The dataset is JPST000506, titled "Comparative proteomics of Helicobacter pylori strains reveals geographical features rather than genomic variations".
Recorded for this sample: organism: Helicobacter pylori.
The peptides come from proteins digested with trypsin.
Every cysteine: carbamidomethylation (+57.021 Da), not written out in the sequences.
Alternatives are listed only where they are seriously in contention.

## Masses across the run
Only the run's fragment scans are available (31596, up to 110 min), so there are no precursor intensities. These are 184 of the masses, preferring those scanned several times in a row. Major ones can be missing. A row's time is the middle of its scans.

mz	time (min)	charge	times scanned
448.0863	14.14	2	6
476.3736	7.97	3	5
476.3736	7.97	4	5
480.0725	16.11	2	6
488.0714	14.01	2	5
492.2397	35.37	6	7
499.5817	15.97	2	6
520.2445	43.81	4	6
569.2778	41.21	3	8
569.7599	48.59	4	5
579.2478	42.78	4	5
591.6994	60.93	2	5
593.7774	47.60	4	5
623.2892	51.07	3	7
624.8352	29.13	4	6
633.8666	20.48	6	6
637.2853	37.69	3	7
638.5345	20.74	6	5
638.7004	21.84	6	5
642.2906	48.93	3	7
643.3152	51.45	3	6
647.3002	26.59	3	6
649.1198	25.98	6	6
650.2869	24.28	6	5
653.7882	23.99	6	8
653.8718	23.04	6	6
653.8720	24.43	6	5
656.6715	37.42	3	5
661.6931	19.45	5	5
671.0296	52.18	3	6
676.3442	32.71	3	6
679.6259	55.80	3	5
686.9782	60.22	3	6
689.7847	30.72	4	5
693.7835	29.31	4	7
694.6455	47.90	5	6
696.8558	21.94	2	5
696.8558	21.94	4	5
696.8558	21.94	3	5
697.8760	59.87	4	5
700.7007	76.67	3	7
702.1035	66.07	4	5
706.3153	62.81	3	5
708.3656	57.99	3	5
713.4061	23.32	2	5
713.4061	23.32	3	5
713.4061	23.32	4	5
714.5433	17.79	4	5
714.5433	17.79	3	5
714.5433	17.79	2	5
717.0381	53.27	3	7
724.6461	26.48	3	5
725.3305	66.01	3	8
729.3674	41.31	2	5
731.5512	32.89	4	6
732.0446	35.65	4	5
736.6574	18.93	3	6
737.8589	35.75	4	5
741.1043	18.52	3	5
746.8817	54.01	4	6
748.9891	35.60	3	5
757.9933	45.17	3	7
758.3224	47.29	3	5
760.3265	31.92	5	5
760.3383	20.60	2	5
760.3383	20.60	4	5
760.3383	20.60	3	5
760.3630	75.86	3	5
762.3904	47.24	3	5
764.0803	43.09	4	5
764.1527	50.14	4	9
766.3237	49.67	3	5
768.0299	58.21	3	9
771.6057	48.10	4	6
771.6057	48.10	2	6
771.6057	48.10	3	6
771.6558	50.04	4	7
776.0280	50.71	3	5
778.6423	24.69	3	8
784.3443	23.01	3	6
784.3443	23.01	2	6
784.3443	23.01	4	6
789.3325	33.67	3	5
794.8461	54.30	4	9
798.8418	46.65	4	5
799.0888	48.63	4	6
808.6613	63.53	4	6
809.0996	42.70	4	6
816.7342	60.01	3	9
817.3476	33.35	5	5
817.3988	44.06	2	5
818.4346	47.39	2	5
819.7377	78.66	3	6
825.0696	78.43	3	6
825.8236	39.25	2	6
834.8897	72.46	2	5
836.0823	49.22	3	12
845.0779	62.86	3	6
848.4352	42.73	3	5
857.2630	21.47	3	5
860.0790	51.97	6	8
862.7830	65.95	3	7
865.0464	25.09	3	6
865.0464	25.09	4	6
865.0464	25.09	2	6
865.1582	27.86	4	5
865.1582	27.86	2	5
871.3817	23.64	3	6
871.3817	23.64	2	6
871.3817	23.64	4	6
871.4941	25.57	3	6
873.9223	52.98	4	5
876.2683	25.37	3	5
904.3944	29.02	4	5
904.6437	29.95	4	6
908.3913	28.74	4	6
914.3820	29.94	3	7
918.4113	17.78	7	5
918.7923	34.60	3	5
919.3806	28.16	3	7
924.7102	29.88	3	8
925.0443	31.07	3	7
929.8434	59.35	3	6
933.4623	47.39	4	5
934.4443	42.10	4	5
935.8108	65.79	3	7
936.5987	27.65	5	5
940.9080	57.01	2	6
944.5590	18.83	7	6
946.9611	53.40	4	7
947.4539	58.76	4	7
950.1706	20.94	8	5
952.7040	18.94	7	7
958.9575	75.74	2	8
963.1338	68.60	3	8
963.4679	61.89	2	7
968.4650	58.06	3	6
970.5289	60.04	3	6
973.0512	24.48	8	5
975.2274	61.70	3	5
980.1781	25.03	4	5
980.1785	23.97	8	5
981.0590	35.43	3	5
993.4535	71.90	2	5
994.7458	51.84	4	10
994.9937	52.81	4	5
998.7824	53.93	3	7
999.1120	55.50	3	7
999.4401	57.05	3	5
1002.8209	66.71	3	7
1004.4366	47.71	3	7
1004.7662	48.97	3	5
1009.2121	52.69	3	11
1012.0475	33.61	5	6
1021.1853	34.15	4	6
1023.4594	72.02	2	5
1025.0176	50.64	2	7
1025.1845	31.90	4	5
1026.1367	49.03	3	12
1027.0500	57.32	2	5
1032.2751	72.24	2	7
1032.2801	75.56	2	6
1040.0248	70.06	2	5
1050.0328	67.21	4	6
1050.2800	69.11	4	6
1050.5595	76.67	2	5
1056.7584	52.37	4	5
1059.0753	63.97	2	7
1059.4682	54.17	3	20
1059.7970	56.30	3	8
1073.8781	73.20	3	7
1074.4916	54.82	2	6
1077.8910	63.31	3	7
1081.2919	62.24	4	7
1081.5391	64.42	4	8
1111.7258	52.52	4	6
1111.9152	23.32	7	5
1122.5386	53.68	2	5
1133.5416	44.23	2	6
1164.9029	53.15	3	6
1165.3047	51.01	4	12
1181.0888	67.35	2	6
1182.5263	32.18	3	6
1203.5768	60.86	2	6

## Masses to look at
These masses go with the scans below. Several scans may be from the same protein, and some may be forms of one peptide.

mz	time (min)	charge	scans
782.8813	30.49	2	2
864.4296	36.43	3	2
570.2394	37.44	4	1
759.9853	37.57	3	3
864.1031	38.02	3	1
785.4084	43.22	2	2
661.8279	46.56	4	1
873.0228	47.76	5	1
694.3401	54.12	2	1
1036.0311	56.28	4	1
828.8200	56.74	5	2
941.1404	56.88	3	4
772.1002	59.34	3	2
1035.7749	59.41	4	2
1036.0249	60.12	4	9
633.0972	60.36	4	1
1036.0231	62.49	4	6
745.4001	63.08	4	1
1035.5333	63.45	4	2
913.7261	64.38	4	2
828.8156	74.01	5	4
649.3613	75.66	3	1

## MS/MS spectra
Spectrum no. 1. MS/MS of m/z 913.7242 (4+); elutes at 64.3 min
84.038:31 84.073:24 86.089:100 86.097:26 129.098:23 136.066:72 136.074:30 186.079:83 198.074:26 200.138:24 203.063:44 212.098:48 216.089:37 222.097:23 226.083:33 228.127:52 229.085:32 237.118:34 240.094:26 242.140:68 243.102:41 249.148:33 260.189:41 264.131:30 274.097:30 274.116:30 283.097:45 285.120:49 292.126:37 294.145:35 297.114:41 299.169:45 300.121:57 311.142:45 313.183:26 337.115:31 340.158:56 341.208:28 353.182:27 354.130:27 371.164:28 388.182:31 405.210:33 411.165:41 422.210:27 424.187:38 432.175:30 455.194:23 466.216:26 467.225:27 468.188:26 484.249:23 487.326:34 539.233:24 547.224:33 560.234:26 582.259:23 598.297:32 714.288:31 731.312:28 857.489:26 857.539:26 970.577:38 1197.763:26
Putative IDs:
1) SDATGQNGQTYSQSAIQYLQGQQNILNNAANLLK | 90%
Source protein: Adhesin (alpA, A0PAQ8)
Peak identities: {"86.097": "imm. L/I", "136.074": "imm. Y", "203.063": "b2", "274.097": "b3", "432.175": "b5", "487.326": "y4", "560.234": "b6", "714.288": "b8-NH3", "731.312": "b8", "857.489": "y8", "970.577": "y9"}

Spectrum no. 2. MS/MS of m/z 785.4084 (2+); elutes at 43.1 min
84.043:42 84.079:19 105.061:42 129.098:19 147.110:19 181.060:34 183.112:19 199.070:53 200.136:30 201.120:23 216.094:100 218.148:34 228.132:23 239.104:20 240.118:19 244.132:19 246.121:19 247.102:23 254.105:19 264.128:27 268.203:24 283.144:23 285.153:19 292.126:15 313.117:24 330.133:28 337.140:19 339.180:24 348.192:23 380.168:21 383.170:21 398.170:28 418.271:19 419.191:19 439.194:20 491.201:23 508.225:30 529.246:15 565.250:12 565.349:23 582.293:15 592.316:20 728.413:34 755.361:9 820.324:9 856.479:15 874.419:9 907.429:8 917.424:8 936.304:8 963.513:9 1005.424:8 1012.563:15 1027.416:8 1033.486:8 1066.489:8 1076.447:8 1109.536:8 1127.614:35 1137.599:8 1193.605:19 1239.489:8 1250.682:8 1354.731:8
Putative IDs:
1) SQNIDGVQYFSLAK | 99%
Source protein: Hemolysin (HGK51_02945, A0ABD7CCD2)
Peak identities: {"84.079": "imm. K-NH3", "147.110": "y1", "199.070": "b2-NH3", "201.120": "y2-NH3", "216.094": "b2", "218.148": "y2", "313.117": "b3-NH3", "330.133": "b3", "348.192": "int. FSL", "418.271": "y4", "565.349": "y5", "728.413": "y6", "856.479": "y7", "1005.424": "b9", "1012.563": "y9", "1109.536": "y10-H2O", "1127.614": "y10", "1354.731": "y12"}

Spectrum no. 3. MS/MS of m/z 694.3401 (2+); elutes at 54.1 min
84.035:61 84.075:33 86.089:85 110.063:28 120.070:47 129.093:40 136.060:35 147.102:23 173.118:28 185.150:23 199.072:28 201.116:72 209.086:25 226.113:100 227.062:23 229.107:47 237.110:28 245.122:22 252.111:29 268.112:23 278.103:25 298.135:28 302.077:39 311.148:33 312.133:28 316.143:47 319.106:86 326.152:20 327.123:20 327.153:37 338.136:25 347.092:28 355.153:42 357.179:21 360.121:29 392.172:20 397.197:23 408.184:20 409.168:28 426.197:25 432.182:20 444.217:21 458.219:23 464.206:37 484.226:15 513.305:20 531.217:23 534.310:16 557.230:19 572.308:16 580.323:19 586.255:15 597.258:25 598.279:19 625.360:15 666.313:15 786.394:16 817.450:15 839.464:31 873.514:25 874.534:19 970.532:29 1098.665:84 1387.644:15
Putative IDs: none found

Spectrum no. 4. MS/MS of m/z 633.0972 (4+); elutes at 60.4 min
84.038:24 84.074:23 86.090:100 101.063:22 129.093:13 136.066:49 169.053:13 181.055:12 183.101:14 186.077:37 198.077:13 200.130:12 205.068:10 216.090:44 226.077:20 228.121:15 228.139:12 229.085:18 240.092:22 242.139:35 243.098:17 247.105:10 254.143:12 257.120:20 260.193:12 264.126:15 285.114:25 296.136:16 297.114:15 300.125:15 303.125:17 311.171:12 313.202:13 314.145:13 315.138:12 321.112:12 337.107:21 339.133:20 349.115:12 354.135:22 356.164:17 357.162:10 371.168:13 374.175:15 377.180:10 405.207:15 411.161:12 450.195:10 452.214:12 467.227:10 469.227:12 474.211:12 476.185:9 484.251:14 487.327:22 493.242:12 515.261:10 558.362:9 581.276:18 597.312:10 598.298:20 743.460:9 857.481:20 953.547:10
Putative IDs:
1) SQSAIQYLQGQQNILNNAANLLK | 90%
Source protein: Adhesin (alpA, A0PAQ8)
Peak identities: {"216.090": "b2", "257.120": "int. NAA", "260.193": "y2", "285.114": "b3-H2O", "300.125": "int. NNA", "303.125": "b3", "314.145": "int. QGQ", "356.164": "b4-H2O", "371.168": "int. QQN", "374.175": "b4", "405.207": "int. IQY", "469.227": "b5-H2O", "484.251": "int. QQNI", "487.327": "y4", "558.362": "y5", "597.312": "b6-H2O", "598.298": "b6-NH3", "743.460": "y7", "857.481": "y8", "953.547": "y9-NH3"}

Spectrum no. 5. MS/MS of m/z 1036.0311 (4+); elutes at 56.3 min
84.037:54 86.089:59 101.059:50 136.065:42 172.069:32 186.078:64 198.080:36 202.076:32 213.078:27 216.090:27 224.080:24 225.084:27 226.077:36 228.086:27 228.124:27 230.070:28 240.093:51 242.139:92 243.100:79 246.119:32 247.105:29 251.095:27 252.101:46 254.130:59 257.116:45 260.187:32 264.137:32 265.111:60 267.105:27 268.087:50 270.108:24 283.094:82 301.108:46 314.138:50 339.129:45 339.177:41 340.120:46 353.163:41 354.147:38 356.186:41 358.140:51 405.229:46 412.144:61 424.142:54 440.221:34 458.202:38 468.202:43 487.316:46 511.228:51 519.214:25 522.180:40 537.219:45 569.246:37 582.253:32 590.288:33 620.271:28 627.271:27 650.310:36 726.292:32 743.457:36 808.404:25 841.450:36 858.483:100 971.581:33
Putative IDs:
1) NGSSGASGATGSDGQTYSTQAIQYLQRQQNILN[Deamidated]NAANLLK | 35%
2) NGSSGASGATGSDGQTYSTQAIQYLQRQQNILNN[Deamidated]AANLLK | 10%
Positional isomers that this scan does not fully resolve.
Source protein: a variant or close relative of Adhesin (alpA, A0PAQ8), if the peptide is right
Peak identities, assuming the first: {"172.069": "b2", "260.187": "y2", "487.316": "y4", "743.457": "y7", "841.450": "y8-NH3", "858.483": "y8", "971.581": "y9"}

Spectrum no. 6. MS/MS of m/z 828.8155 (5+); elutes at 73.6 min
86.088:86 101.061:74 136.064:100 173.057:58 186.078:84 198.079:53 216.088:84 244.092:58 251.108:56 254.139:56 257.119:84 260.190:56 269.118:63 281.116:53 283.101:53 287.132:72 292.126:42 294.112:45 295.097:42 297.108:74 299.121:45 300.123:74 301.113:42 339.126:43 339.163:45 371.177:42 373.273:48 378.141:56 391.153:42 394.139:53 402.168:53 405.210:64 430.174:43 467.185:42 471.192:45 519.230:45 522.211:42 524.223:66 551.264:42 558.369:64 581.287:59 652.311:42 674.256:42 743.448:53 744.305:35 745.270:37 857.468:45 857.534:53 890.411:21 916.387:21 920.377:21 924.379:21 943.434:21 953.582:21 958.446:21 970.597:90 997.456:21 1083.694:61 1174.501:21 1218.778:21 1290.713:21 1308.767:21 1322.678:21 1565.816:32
Putative IDs:
1) NGSSGASGATGSDGQTYSTQAIQYLQRQQNILNNAANLLK | 50%
2) NGASGTSDATGQNGQTYSQSAIQYLQGQQNILNNAANLLK picked at isotope +1 | 10%
The evidence is split between these peptides.
Source protein: a variant or close relative of Adhesin (alpA, A0PAQ8), if the peptide is right
Peak identities, assuming the first: {"260.190": "y2", "373.273": "y3", "558.369": "y5", "743.448": "y7", "857.468": "y8", "916.387": "b12-H2O", "953.582": "y9-NH3", "970.597": "y9", "1083.694": "y10", "1308.767": "y12-NH3"}

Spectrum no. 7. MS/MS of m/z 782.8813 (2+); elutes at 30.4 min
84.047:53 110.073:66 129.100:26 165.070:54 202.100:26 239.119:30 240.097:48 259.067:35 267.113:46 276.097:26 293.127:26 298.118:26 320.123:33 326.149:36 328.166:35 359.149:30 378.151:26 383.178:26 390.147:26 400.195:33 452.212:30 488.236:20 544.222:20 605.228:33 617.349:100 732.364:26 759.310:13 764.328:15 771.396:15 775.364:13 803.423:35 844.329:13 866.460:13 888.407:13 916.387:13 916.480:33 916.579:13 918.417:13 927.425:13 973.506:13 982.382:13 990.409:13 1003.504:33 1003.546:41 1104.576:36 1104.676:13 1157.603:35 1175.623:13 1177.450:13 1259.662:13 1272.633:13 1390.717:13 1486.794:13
Putative IDs:
1) M[Oxidation]QNATSLADSLNQR | 99%
Source protein: Hemolysin (HGK51_02945, A0ABD7CCD2)
Peak identities: {"84.047": "imm. Q-NH3", "259.067": "b2-NH3", "276.097": "b2", "326.149": "b3-CH4SO", "390.147": "b3", "400.195": "y3-NH3", "544.222": "b5-H2O", "617.349": "y5", "732.364": "y6", "803.423": "y7", "916.480": "y8", "1003.504": "y9", "1104.576": "y10", "1157.603": "y11-H2O", "1175.623": "y11", "1272.633": "y12-NH3"}

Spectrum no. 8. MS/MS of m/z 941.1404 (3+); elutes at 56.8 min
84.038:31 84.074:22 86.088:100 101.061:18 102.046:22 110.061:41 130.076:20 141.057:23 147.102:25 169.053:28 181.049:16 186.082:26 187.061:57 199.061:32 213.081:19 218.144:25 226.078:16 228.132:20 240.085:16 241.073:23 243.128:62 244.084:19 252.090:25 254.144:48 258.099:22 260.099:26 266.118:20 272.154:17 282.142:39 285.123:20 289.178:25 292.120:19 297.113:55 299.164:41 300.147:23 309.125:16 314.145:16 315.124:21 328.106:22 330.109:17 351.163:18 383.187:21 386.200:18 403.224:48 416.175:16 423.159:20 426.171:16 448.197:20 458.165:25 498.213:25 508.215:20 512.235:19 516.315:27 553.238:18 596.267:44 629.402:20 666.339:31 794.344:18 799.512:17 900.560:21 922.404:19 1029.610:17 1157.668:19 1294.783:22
Putative IDs:
1) EGLENAQESMQYFHQETGLLLNAAK | 90%
Source protein: Hemolysin (HGK51_02945, A0ABD7CCD2)
Peak identities: {"218.144": "y2", "272.154": "a3", "282.142": "b3-H2O", "289.178": "y3", "300.147": "b3", "314.145": "int. NAQ", "386.200": "y4-NH3", "403.224": "y4", "416.175": "int. AQES", "448.197": "int. YFH", "516.315": "y5", "596.267": "b6-H2O", "629.402": "y6", "799.512": "y8", "900.560": "y9", "1029.610": "y10", "1157.668": "y11"}

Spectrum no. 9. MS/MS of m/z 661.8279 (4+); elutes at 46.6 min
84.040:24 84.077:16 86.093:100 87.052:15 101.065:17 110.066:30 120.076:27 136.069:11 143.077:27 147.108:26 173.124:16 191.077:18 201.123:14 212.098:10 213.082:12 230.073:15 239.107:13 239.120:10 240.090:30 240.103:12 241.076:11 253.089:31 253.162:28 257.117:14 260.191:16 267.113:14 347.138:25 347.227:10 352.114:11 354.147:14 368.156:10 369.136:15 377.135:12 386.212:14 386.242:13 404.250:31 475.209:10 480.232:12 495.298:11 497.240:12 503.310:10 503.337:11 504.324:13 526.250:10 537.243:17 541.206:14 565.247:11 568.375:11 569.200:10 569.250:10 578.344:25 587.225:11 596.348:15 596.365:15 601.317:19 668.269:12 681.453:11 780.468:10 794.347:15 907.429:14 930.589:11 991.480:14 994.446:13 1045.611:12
Putative IDs:
1) SMQQEANDIQTNTHDINSIVGSIK picked at isotope +1 | 35%
2) SMQQEAN[Deamidated]DIQTNTHDINSIVGSIK | 25%
3) SMQQEANDIQTN[Deamidated]THDINSIVGSIK | 20%
4) SMQQEANDIQ[Deamidated]TNTHDINSIVGSIK | 5%
Deamidation and a 13C precursor both add about 1 Da.
Source protein: Hemolysin (HGK51_02945, A0ABD7CCD2)
Peak identities, assuming the first: {"147.108": "y1", "191.077": "a2", "260.191": "y2", "347.138": "b3", "347.227": "y3", "386.242": "y4-H2O", "404.250": "y4", "475.209": "b4", "503.310": "y5", "587.225": "b5-NH3", "930.589": "y9", "1045.611": "y10"}

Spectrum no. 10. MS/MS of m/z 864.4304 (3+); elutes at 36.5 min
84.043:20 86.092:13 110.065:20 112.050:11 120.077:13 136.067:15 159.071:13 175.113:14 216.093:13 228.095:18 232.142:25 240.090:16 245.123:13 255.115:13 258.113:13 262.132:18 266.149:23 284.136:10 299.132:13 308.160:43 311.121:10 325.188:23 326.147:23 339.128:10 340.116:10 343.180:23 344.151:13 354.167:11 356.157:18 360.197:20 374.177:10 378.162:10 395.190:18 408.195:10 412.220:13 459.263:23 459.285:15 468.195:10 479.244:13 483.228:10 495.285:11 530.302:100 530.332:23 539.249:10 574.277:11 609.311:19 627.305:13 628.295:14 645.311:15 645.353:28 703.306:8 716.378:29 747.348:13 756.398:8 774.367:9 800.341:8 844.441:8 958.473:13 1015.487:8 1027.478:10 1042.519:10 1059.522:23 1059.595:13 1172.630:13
Putative IDs:
1) NPISGSAFNSATGSQLTNQAN[Deamidated]AVQGR | 98%
Source protein: Adhesin (alpA, A0PAQ8)
Peak identities: {"84.043": "imm. Q-NH3", "175.113": "y1", "232.142": "y2", "258.113": "int. AN[Deamidated]A", "308.160": "b3-NH3", "325.188": "b3", "326.147": "int. TNQ-H2O", "343.180": "y3-NH3", "344.151": "int. TNQ", "360.197": "y3", "395.190": "b4-NH3", "412.220": "b4", "459.263": "y4", "530.302": "y5", "539.249": "b6-NH3", "609.311": "b7-H2O", "627.305": "b7", "628.295": "y6-NH3", "645.311": "y6", "716.378": "y7", "756.398": "b8-H2O", "774.367": "b8", "844.441": "y8", "958.473": "y9", "1042.519": "y10-NH3", "1059.522": "y10", "1172.630": "y11"}

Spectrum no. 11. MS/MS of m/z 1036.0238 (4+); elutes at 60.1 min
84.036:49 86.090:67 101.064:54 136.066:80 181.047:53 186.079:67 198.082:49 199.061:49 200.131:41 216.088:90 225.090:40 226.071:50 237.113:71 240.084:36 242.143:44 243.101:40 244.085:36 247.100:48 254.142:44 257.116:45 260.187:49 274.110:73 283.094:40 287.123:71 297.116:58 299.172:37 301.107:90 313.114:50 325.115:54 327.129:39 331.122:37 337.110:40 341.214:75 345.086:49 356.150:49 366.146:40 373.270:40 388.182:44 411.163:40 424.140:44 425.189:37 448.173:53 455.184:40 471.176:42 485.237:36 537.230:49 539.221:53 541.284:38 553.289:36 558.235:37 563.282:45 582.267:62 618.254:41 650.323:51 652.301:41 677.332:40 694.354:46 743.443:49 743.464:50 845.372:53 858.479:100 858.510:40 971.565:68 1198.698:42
Putative IDs:
1) NGSSGASGATGSDGQTYSTQAIQYLQRQQNILN[Deamidated]NAANLLK | 40%
2) NGSSGASGATGSDGQTYSTQAIQYLQRQQNILNNAAN[Deamidated]LLK | 10%
3) NGSSGASGATGSDGQTYSTQAIQYLQRQQNILNN[Deamidated]AANLLK | 5%
Positional isomers that this scan does not fully resolve.
Source protein: a variant or close relative of Adhesin (alpA, A0PAQ8), if the peptide is right
Peak identities, assuming the first: {"618.254": "b8", "743.443": "y7", "858.479": "y8", "971.565": "y9", "1198.698": "y11"}

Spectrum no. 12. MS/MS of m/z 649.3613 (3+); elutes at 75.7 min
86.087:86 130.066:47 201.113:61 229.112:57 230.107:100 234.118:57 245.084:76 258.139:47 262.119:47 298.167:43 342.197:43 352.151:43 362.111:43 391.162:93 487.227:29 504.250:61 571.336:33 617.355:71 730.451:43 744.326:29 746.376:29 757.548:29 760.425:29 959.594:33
Putative IDs:
1) NFEILEGAITQIIDLEK | 90%
Source protein: Uncharacterized protein (AM496_02475, A0ABD4B6M5)
Peak identities: {"130.066": "y2-NH3++", "262.119": "b2", "391.162": "b3", "487.227": "b4-NH3", "504.250": "b4", "617.355": "y5", "730.451": "y6", "746.376": "b6"}

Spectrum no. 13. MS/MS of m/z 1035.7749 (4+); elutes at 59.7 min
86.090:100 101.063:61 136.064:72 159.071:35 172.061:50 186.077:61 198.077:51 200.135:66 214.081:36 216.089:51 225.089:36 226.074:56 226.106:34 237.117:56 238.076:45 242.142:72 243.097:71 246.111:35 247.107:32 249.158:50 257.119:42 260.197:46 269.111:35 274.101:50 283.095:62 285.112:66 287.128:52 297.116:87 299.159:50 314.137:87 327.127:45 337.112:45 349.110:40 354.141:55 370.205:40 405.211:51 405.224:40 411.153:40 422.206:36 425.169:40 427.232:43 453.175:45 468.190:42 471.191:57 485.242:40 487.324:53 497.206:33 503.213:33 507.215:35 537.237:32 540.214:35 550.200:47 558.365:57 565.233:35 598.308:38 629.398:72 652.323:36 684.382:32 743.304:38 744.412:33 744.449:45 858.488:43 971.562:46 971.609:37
Putative IDs:
1) NGASGTSDATGQNGQTYSQSAIQYLQGQQNILNN[Deamidated]AANLLK | 50%
2) NGSSGASGATGSDGQTYSTQAIQYLQRQQNILNNAANLLK | 5%
The evidence is split between these peptides.
Source protein: Adhesin (alpA, A0PAQ8), if the peptide is right
Peak identities, assuming the first: {"226.074": "b3-NH3", "260.197": "y2", "471.191": "b6-NH3", "487.324": "y4", "558.365": "y5", "629.398": "y6", "743.304": "b9-H2O", "744.412": "y7", "858.488": "y8", "971.562": "y9"}

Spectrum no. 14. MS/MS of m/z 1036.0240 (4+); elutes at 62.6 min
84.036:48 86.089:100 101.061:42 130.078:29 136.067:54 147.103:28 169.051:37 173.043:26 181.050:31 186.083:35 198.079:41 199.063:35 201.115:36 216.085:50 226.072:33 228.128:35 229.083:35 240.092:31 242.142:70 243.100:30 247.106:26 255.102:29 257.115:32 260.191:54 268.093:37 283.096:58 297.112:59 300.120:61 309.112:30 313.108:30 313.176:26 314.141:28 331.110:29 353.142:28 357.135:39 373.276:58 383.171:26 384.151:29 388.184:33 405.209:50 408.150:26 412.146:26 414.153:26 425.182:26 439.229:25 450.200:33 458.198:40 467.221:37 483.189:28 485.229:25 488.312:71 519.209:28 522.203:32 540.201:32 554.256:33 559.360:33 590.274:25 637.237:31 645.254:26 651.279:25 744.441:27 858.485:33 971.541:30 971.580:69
Putative IDs:
1) NGSSGASGATGSDGQTYSTQAIQYLQRQQNILNNAAN[Deamidated]LLK | 55%
Source protein: a variant or close relative of Adhesin (alpA, A0PAQ8), if the peptide is right
Peak identities: {"260.191": "y2", "373.276": "y3", "488.312": "y4", "559.360": "y5", "744.441": "y7", "858.485": "y8", "971.541": "y9"}

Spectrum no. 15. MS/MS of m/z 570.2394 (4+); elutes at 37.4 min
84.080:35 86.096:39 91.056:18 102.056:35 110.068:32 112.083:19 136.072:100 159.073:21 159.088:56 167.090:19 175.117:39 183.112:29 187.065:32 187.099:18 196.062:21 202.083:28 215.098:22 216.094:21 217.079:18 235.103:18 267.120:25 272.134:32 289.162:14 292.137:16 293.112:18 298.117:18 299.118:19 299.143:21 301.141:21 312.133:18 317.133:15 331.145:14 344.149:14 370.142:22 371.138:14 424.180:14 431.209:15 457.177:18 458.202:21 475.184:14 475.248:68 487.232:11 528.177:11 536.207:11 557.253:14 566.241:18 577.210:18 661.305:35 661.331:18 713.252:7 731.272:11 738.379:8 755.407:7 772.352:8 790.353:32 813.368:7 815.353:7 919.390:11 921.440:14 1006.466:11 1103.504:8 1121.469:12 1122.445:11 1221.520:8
Putative IDs:
1) DASNSQYYEVDSEEGEWNR | 99%
Source protein: Glutamine synthetase (glnA, P94845)
Peak identities: {"102.056": "imm. E", "159.073": "a2", "175.117": "y1", "187.065": "b2", "272.134": "y2-NH3", "289.162": "y2", "331.145": "y5++", "344.149": "int. EVD", "370.142": "b4-H2O", "457.177": "b5-H2O", "458.202": "y3-NH3", "475.184": "b5", "475.248": "y3", "661.305": "y5", "772.352": "y6-H2O", "790.353": "y6", "919.390": "y7", "1121.469": "y9"}

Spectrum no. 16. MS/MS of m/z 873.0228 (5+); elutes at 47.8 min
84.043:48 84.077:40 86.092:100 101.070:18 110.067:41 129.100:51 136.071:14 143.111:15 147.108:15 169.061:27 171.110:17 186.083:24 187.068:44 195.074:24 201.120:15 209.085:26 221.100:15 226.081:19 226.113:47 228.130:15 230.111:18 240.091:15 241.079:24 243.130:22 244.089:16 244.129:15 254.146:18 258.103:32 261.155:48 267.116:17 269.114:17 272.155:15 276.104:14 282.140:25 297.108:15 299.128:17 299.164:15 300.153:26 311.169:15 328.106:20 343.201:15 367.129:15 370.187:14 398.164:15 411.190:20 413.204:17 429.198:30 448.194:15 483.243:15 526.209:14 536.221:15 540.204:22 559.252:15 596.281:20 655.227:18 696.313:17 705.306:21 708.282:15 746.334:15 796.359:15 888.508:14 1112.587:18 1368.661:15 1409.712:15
Putative IDs:
1) EGLENAQESM[Oxidation]QYFHQETGLLLNAAKN[Deamidated]GEEHSAEGLGTVNK | 30%
2) EGLENAQESM[Oxidation]QYFHQETGLLLNAAKNGEEHSAEGLGTVNK picked at isotope +1 | 10%
3) EGLENAQESM[Oxidation]QYFHQETGLLLN[Deamidated]AAKNGEEHSAEGLGTVNK | 5%
Deamidation and a 13C precursor both add about 1 Da.
Source protein: Hemolysin (HGK51_02945, A0ABD7CCD2), if the peptide is right
Peak identities, assuming the first: {"84.043": "imm. E-H2O", "101.070": "imm. Q", "129.100": "y1-H2O", "147.108": "y1", "169.061": "b2-H2O", "187.068": "b2", "228.130": "int. GLG", "244.129": "y2-NH3", "261.155": "y2", "272.155": "a3", "282.140": "b3-H2O", "300.153": "b3", "343.201": "y3-NH3", "411.190": "b4-H2O", "429.198": "b4", "448.194": "int. YFH", "526.209": "b5-NH3", "596.281": "b6-H2O", "888.508": "y9", "1112.587": "y11", "1409.712": "y27++"}

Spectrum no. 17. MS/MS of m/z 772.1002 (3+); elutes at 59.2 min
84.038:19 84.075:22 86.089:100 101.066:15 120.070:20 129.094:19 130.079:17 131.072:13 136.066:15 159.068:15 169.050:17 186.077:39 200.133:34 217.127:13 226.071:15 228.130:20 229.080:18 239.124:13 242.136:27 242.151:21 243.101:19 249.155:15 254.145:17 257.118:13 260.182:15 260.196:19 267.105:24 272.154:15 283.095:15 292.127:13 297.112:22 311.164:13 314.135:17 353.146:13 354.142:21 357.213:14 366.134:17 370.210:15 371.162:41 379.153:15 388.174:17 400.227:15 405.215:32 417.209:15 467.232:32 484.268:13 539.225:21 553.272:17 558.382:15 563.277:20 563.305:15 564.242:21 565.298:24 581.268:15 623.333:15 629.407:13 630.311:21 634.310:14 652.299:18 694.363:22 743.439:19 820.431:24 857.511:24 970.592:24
Putative IDs:
1) SAIQYLQGQQNILNNAANLLK | 90%
Source protein: Adhesin (alpA, A0PAQ8)
Peak identities: {"254.145": "b3-H2O", "260.196": "y2", "272.154": "b3", "400.227": "b4", "558.382": "y5", "563.277": "b5", "629.407": "y6", "743.439": "y7", "857.511": "y8", "970.592": "y9"}

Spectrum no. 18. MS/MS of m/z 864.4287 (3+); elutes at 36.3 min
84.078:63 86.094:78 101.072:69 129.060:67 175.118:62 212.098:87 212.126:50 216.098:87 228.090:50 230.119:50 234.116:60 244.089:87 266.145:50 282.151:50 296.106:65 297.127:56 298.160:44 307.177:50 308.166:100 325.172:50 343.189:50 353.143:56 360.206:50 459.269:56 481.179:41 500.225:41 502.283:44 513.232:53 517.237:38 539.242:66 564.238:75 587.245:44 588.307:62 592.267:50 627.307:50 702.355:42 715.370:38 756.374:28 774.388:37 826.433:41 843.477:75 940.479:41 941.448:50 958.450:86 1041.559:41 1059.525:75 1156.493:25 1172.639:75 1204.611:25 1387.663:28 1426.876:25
Same precursor as scan 10 and at about the same time. A modification may sit on another residue here, which would move the fragments between the two sites. Recurring here: that scan's b7, y1, y3, y4, y10 and y11.
Putative IDs:
1) NPISGSAFNSATGSQLTN[Deamidated]QANAVQGR | 80%
2) NPISGSAFNSATGSQLTNQ[Deamidated]ANAVQGR | 10%
Positional isomers that this scan does not fully resolve.
Source protein: Adhesin (alpA, A0PAQ8)
Peak identities, assuming the first: {"86.094": "imm. L/I", "101.072": "imm. Q", "175.118": "y1", "212.098": "b2", "216.098": "int. SQ", "244.089": "int. N[Deamidated]Q", "307.177": "b3-H2O", "308.166": "b3-NH3", "360.206": "y3", "459.269": "y4", "539.242": "b6-NH3", "627.307": "b7", "715.370": "y7", "756.374": "b8-H2O", "774.388": "b8", "826.433": "y8-NH3", "843.477": "y8", "941.448": "y9-NH3", "958.450": "y9", "1059.525": "y10", "1172.639": "y11", "1387.663": "y13"}

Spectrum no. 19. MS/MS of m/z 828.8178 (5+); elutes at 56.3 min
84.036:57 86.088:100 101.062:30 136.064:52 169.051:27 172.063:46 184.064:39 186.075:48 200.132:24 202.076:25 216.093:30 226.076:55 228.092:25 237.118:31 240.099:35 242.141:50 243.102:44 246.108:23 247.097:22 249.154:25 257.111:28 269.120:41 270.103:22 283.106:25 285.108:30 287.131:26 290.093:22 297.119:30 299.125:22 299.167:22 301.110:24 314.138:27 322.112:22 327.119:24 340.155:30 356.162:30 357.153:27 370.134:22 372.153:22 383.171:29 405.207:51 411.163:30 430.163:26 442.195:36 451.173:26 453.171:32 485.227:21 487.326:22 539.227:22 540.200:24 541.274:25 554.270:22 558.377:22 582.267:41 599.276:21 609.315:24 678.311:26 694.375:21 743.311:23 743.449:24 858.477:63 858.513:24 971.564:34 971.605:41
Putative IDs:
1) NGASGTSDATGQNGQTYSQSAIQYLQGQQNILN[Deamidated]NAANLLK | 55%
Source protein: Adhesin (alpA, A0PAQ8), if the peptide is right
Peak identities: {"370.134": "b5-NH3", "487.326": "y4", "558.377": "y5", "743.311": "b9-H2O", "743.449": "y7", "858.477": "y8", "971.564": "y9"}

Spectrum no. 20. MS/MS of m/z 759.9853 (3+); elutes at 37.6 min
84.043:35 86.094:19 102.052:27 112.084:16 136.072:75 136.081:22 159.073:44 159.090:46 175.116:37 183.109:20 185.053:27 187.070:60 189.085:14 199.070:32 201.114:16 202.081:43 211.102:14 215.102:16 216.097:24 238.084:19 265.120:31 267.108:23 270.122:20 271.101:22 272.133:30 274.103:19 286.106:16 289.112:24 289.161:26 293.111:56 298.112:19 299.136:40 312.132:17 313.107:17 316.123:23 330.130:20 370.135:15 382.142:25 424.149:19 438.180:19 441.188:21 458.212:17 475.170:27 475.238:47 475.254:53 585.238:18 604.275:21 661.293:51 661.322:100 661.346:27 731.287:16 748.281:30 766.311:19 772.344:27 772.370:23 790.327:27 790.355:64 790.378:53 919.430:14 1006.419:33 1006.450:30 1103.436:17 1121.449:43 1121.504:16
Same neutral mass as scan 15, in a different charge state and at about the same time. Shared peaks include that scan's b2, y1, y2, y3, y5, y6 and y9.
Putative IDs:
1) DASNSQYYEVDSEEGEWNR | 99%
Source protein: Glutamine synthetase (glnA, P94845)
Peak identities: {"84.043": "imm. E-H2O", "102.052": "imm. E", "112.084": "imm. R-NH3", "136.072": "imm. Y", "159.073": "a2", "159.090": "imm. W", "175.116": "y1", "187.070": "b2", "271.101": "int. SNS-H2O", "272.133": "y2-NH3", "274.103": "b3", "289.112": "int. SNS", "289.161": "y2", "370.135": "b4-H2O", "458.212": "y3-NH3", "475.170": "b5", "475.238": "y3", "585.238": "b6-H2O", "604.275": "y4", "661.293": "y5", "748.281": "b7-H2O", "766.311": "b7", "772.344": "y6-H2O", "790.355": "y6", "1006.419": "y8", "1103.436": "y9-H2O", "1121.449": "y9"}

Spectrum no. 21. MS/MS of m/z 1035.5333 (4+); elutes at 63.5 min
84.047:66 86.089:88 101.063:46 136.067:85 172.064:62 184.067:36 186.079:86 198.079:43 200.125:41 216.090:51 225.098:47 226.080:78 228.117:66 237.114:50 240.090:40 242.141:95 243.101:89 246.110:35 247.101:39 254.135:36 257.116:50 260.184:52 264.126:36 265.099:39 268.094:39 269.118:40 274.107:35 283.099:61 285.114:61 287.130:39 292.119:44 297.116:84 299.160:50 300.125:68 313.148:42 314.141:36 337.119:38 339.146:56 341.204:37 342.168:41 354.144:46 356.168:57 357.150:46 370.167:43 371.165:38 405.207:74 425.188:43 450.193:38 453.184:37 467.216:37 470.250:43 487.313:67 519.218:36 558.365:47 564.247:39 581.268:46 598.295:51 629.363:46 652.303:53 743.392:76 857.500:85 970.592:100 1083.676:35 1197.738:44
Putative IDs:
1) NGASGTSDATGQNGQTYSQSAIQYLQGQQNILNNAANLLK | 60%
Source protein: Adhesin (alpA, A0PAQ8), if the peptide is right
Peak identities: {"84.047": "imm. Q-NH3", "225.098": "b3-H2O", "226.080": "b3-NH3", "243.101": "b3", "487.313": "y4", "558.365": "y5", "857.500": "y8", "970.592": "y9", "1083.676": "y10", "1197.738": "y11"}

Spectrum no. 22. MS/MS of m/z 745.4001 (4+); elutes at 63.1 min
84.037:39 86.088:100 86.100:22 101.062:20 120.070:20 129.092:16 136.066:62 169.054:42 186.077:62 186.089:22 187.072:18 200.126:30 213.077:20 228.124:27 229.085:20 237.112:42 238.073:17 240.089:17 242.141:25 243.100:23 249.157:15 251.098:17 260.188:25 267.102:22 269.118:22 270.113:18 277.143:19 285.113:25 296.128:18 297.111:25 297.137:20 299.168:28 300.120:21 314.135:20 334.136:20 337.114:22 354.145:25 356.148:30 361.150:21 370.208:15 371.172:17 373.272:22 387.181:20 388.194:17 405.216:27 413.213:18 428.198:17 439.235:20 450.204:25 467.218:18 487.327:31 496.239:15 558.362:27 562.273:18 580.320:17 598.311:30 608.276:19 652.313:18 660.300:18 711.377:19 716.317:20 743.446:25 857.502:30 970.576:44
Relative to scan 4, this peptide measures about 449.21 Da heavier. The peaks in common include that scan's y4, y5 and y7.
Putative IDs:
1) GQTYSQSAIQYLQGQQNILNNAANLLK | 90%
Source protein: Adhesin (alpA, A0PAQ8)
Peak identities: {"186.089": "b2", "270.113": "b3-NH3", "299.168": "int. LQG", "370.208": "int. AANL", "371.172": "int. QQN", "373.272": "y3", "405.216": "int. IQY", "413.213": "int. LNNA", "428.198": "int. GQQN", "450.204": "b4", "487.327": "y4", "558.362": "y5", "743.446": "y7", "857.502": "y8", "970.576": "y9"}

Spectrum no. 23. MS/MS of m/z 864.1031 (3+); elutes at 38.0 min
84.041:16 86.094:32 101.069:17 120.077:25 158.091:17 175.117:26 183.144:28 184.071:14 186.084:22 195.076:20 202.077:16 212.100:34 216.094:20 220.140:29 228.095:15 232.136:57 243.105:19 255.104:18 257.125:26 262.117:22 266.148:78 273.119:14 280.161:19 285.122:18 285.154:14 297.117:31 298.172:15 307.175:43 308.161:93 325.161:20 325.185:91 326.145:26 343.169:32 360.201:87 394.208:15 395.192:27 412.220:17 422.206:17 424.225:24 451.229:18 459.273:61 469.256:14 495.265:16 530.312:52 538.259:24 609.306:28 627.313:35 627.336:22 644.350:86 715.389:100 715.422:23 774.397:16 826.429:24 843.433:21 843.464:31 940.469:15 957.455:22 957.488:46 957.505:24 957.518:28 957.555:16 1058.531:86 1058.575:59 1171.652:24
Relative to scan 10, the neutral mass is about 0.98 Da lighter. The peaks in common include scan 10's b3, b4, b7, y1, y2, y3, y4 and y5. Shifted by that mass: scan 10's y7 to 715.389, y9 to 957.488, y10 to 1058.531, y11 to 1171.652.
Putative IDs:
1) NPISGSAFNSATGSQLTNQANAVQGR | 99%
Source protein: Adhesin (alpA, A0PAQ8)
Peak identities: {"86.094": "imm. L/I", "101.069": "imm. Q", "158.091": "y1-NH3", "175.117": "y1", "186.084": "int. AN", "195.076": "b2-NH3", "212.100": "b2", "216.094": "int. SQ", "232.136": "y2", "257.125": "int. ANA", "262.117": "int. FN", "273.119": "int. NSA", "285.154": "int. NAV", "298.172": "int. PIS", "307.175": "b3-H2O", "308.161": "b3-NH3", "325.185": "b3", "343.169": "y3-NH3", "360.201": "y3", "394.208": "b4-H2O", "395.192": "b4-NH3", "412.220": "b4", "451.229": "b5-H2O", "459.273": "y4", "469.256": "b5", "530.312": "y5", "538.259": "b6-H2O", "609.306": "b7-H2O", "627.313": "b7", "644.350": "y6", "715.389": "y7", "774.397": "b8", "826.429": "y8-NH3", "843.433": "y8", "940.469": "y9-NH3", "957.455": "b10-H2O", "957.488": "y9", "1058.531": "y10", "1171.652": "y11"}

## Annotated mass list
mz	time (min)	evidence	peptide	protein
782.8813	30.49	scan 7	M[Oxidation]QNATSLADSLNQR	Hemolysin (A0ABD7CCD2)
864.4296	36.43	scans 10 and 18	NPISGSAFNSATGSQLTNQAN[Deamidated]AVQGR	alpA
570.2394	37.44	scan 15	DASNSQYYEVDSEEGEWNR	glnA
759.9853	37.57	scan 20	DASNSQYYEVDSEEGEWNR	glnA
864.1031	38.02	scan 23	NPISGSAFNSATGSQLTNQANAVQGR	alpA
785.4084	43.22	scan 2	SQNIDGVQYFSLAK	Hemolysin (A0ABD7CCD2)
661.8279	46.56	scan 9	SMQQEANDIQTNTHDINSIVGSIK picked at isotope +1 (uncertain)	Hemolysin (A0ABD7CCD2)
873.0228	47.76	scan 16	EGLENAQESM[Oxidation]QYFHQETGLLLNAAKN[Deamidated]GEEHSAEGLGTVNK (only a guess)	Hemolysin (A0ABD7CCD2), if the peptide is right
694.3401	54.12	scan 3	unknown	-
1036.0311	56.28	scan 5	NGSSGASGATGSDGQTYSTQAIQYLQRQQNILN[Deamidated]NAANLLK (only a guess)	a variant or close relative of alpA, if the peptide is right
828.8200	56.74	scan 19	NGASGTSDATGQNGQTYSQSAIQYLQGQQNILN[Deamidated]NAANLLK (uncertain)	alpA, if the peptide is right
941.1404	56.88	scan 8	EGLENAQESMQYFHQETGLLLNAAK	Hemolysin (A0ABD7CCD2)
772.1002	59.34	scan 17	SAIQYLQGQQNILNNAANLLK	alpA
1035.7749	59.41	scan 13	NGASGTSDATGQNGQTYSQSAIQYLQGQQNILNN[Deamidated]AANLLK (only a guess)	alpA, if the peptide is right
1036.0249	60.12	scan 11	NGSSGASGATGSDGQTYSTQAIQYLQRQQNILN[Deamidated]NAANLLK (only a guess)	a variant or close relative of alpA, if the peptide is right
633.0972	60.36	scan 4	SQSAIQYLQGQQNILNNAANLLK	alpA
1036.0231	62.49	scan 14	NGSSGASGATGSDGQTYSTQAIQYLQRQQNILNNAAN[Deamidated]LLK (uncertain)	a variant or close relative of alpA, if the peptide is right
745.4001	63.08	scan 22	GQTYSQSAIQYLQGQQNILNNAANLLK	alpA
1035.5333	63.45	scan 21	NGASGTSDATGQNGQTYSQSAIQYLQGQQNILNNAANLLK (uncertain)	alpA, if the peptide is right
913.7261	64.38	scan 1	SDATGQNGQTYSQSAIQYLQGQQNILNNAANLLK	alpA
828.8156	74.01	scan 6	NGSSGASGATGSDGQTYSTQAIQYLQRQQNILNNAANLLK (only a guess)	a variant or close relative of alpA, if the peptide is right
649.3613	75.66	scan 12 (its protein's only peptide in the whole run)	NFEILEGAITQIIDLEK	Uncharacterized protein (A0ABD4B6M5) (rests on one peptide)

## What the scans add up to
- Scans 1, 4, 10, 17, 18, 22 and 23: 5 peptides of Adhesin (alpA, A0PAQ8). These scans cover residues 198-231 and 279-304 of its 517 residues. Scans 5, 6, 11, 13, 14, 19 and 21 may belong here too.
- Scans 2, 7, 8 and 9: 4 peptides of Hemolysin (HGK51_02945, A0ABD7CCD2). These scans cover residues 86-99, 122-146, 173-186 and 252-275 of its 433 residues. Scan 16 may belong here too.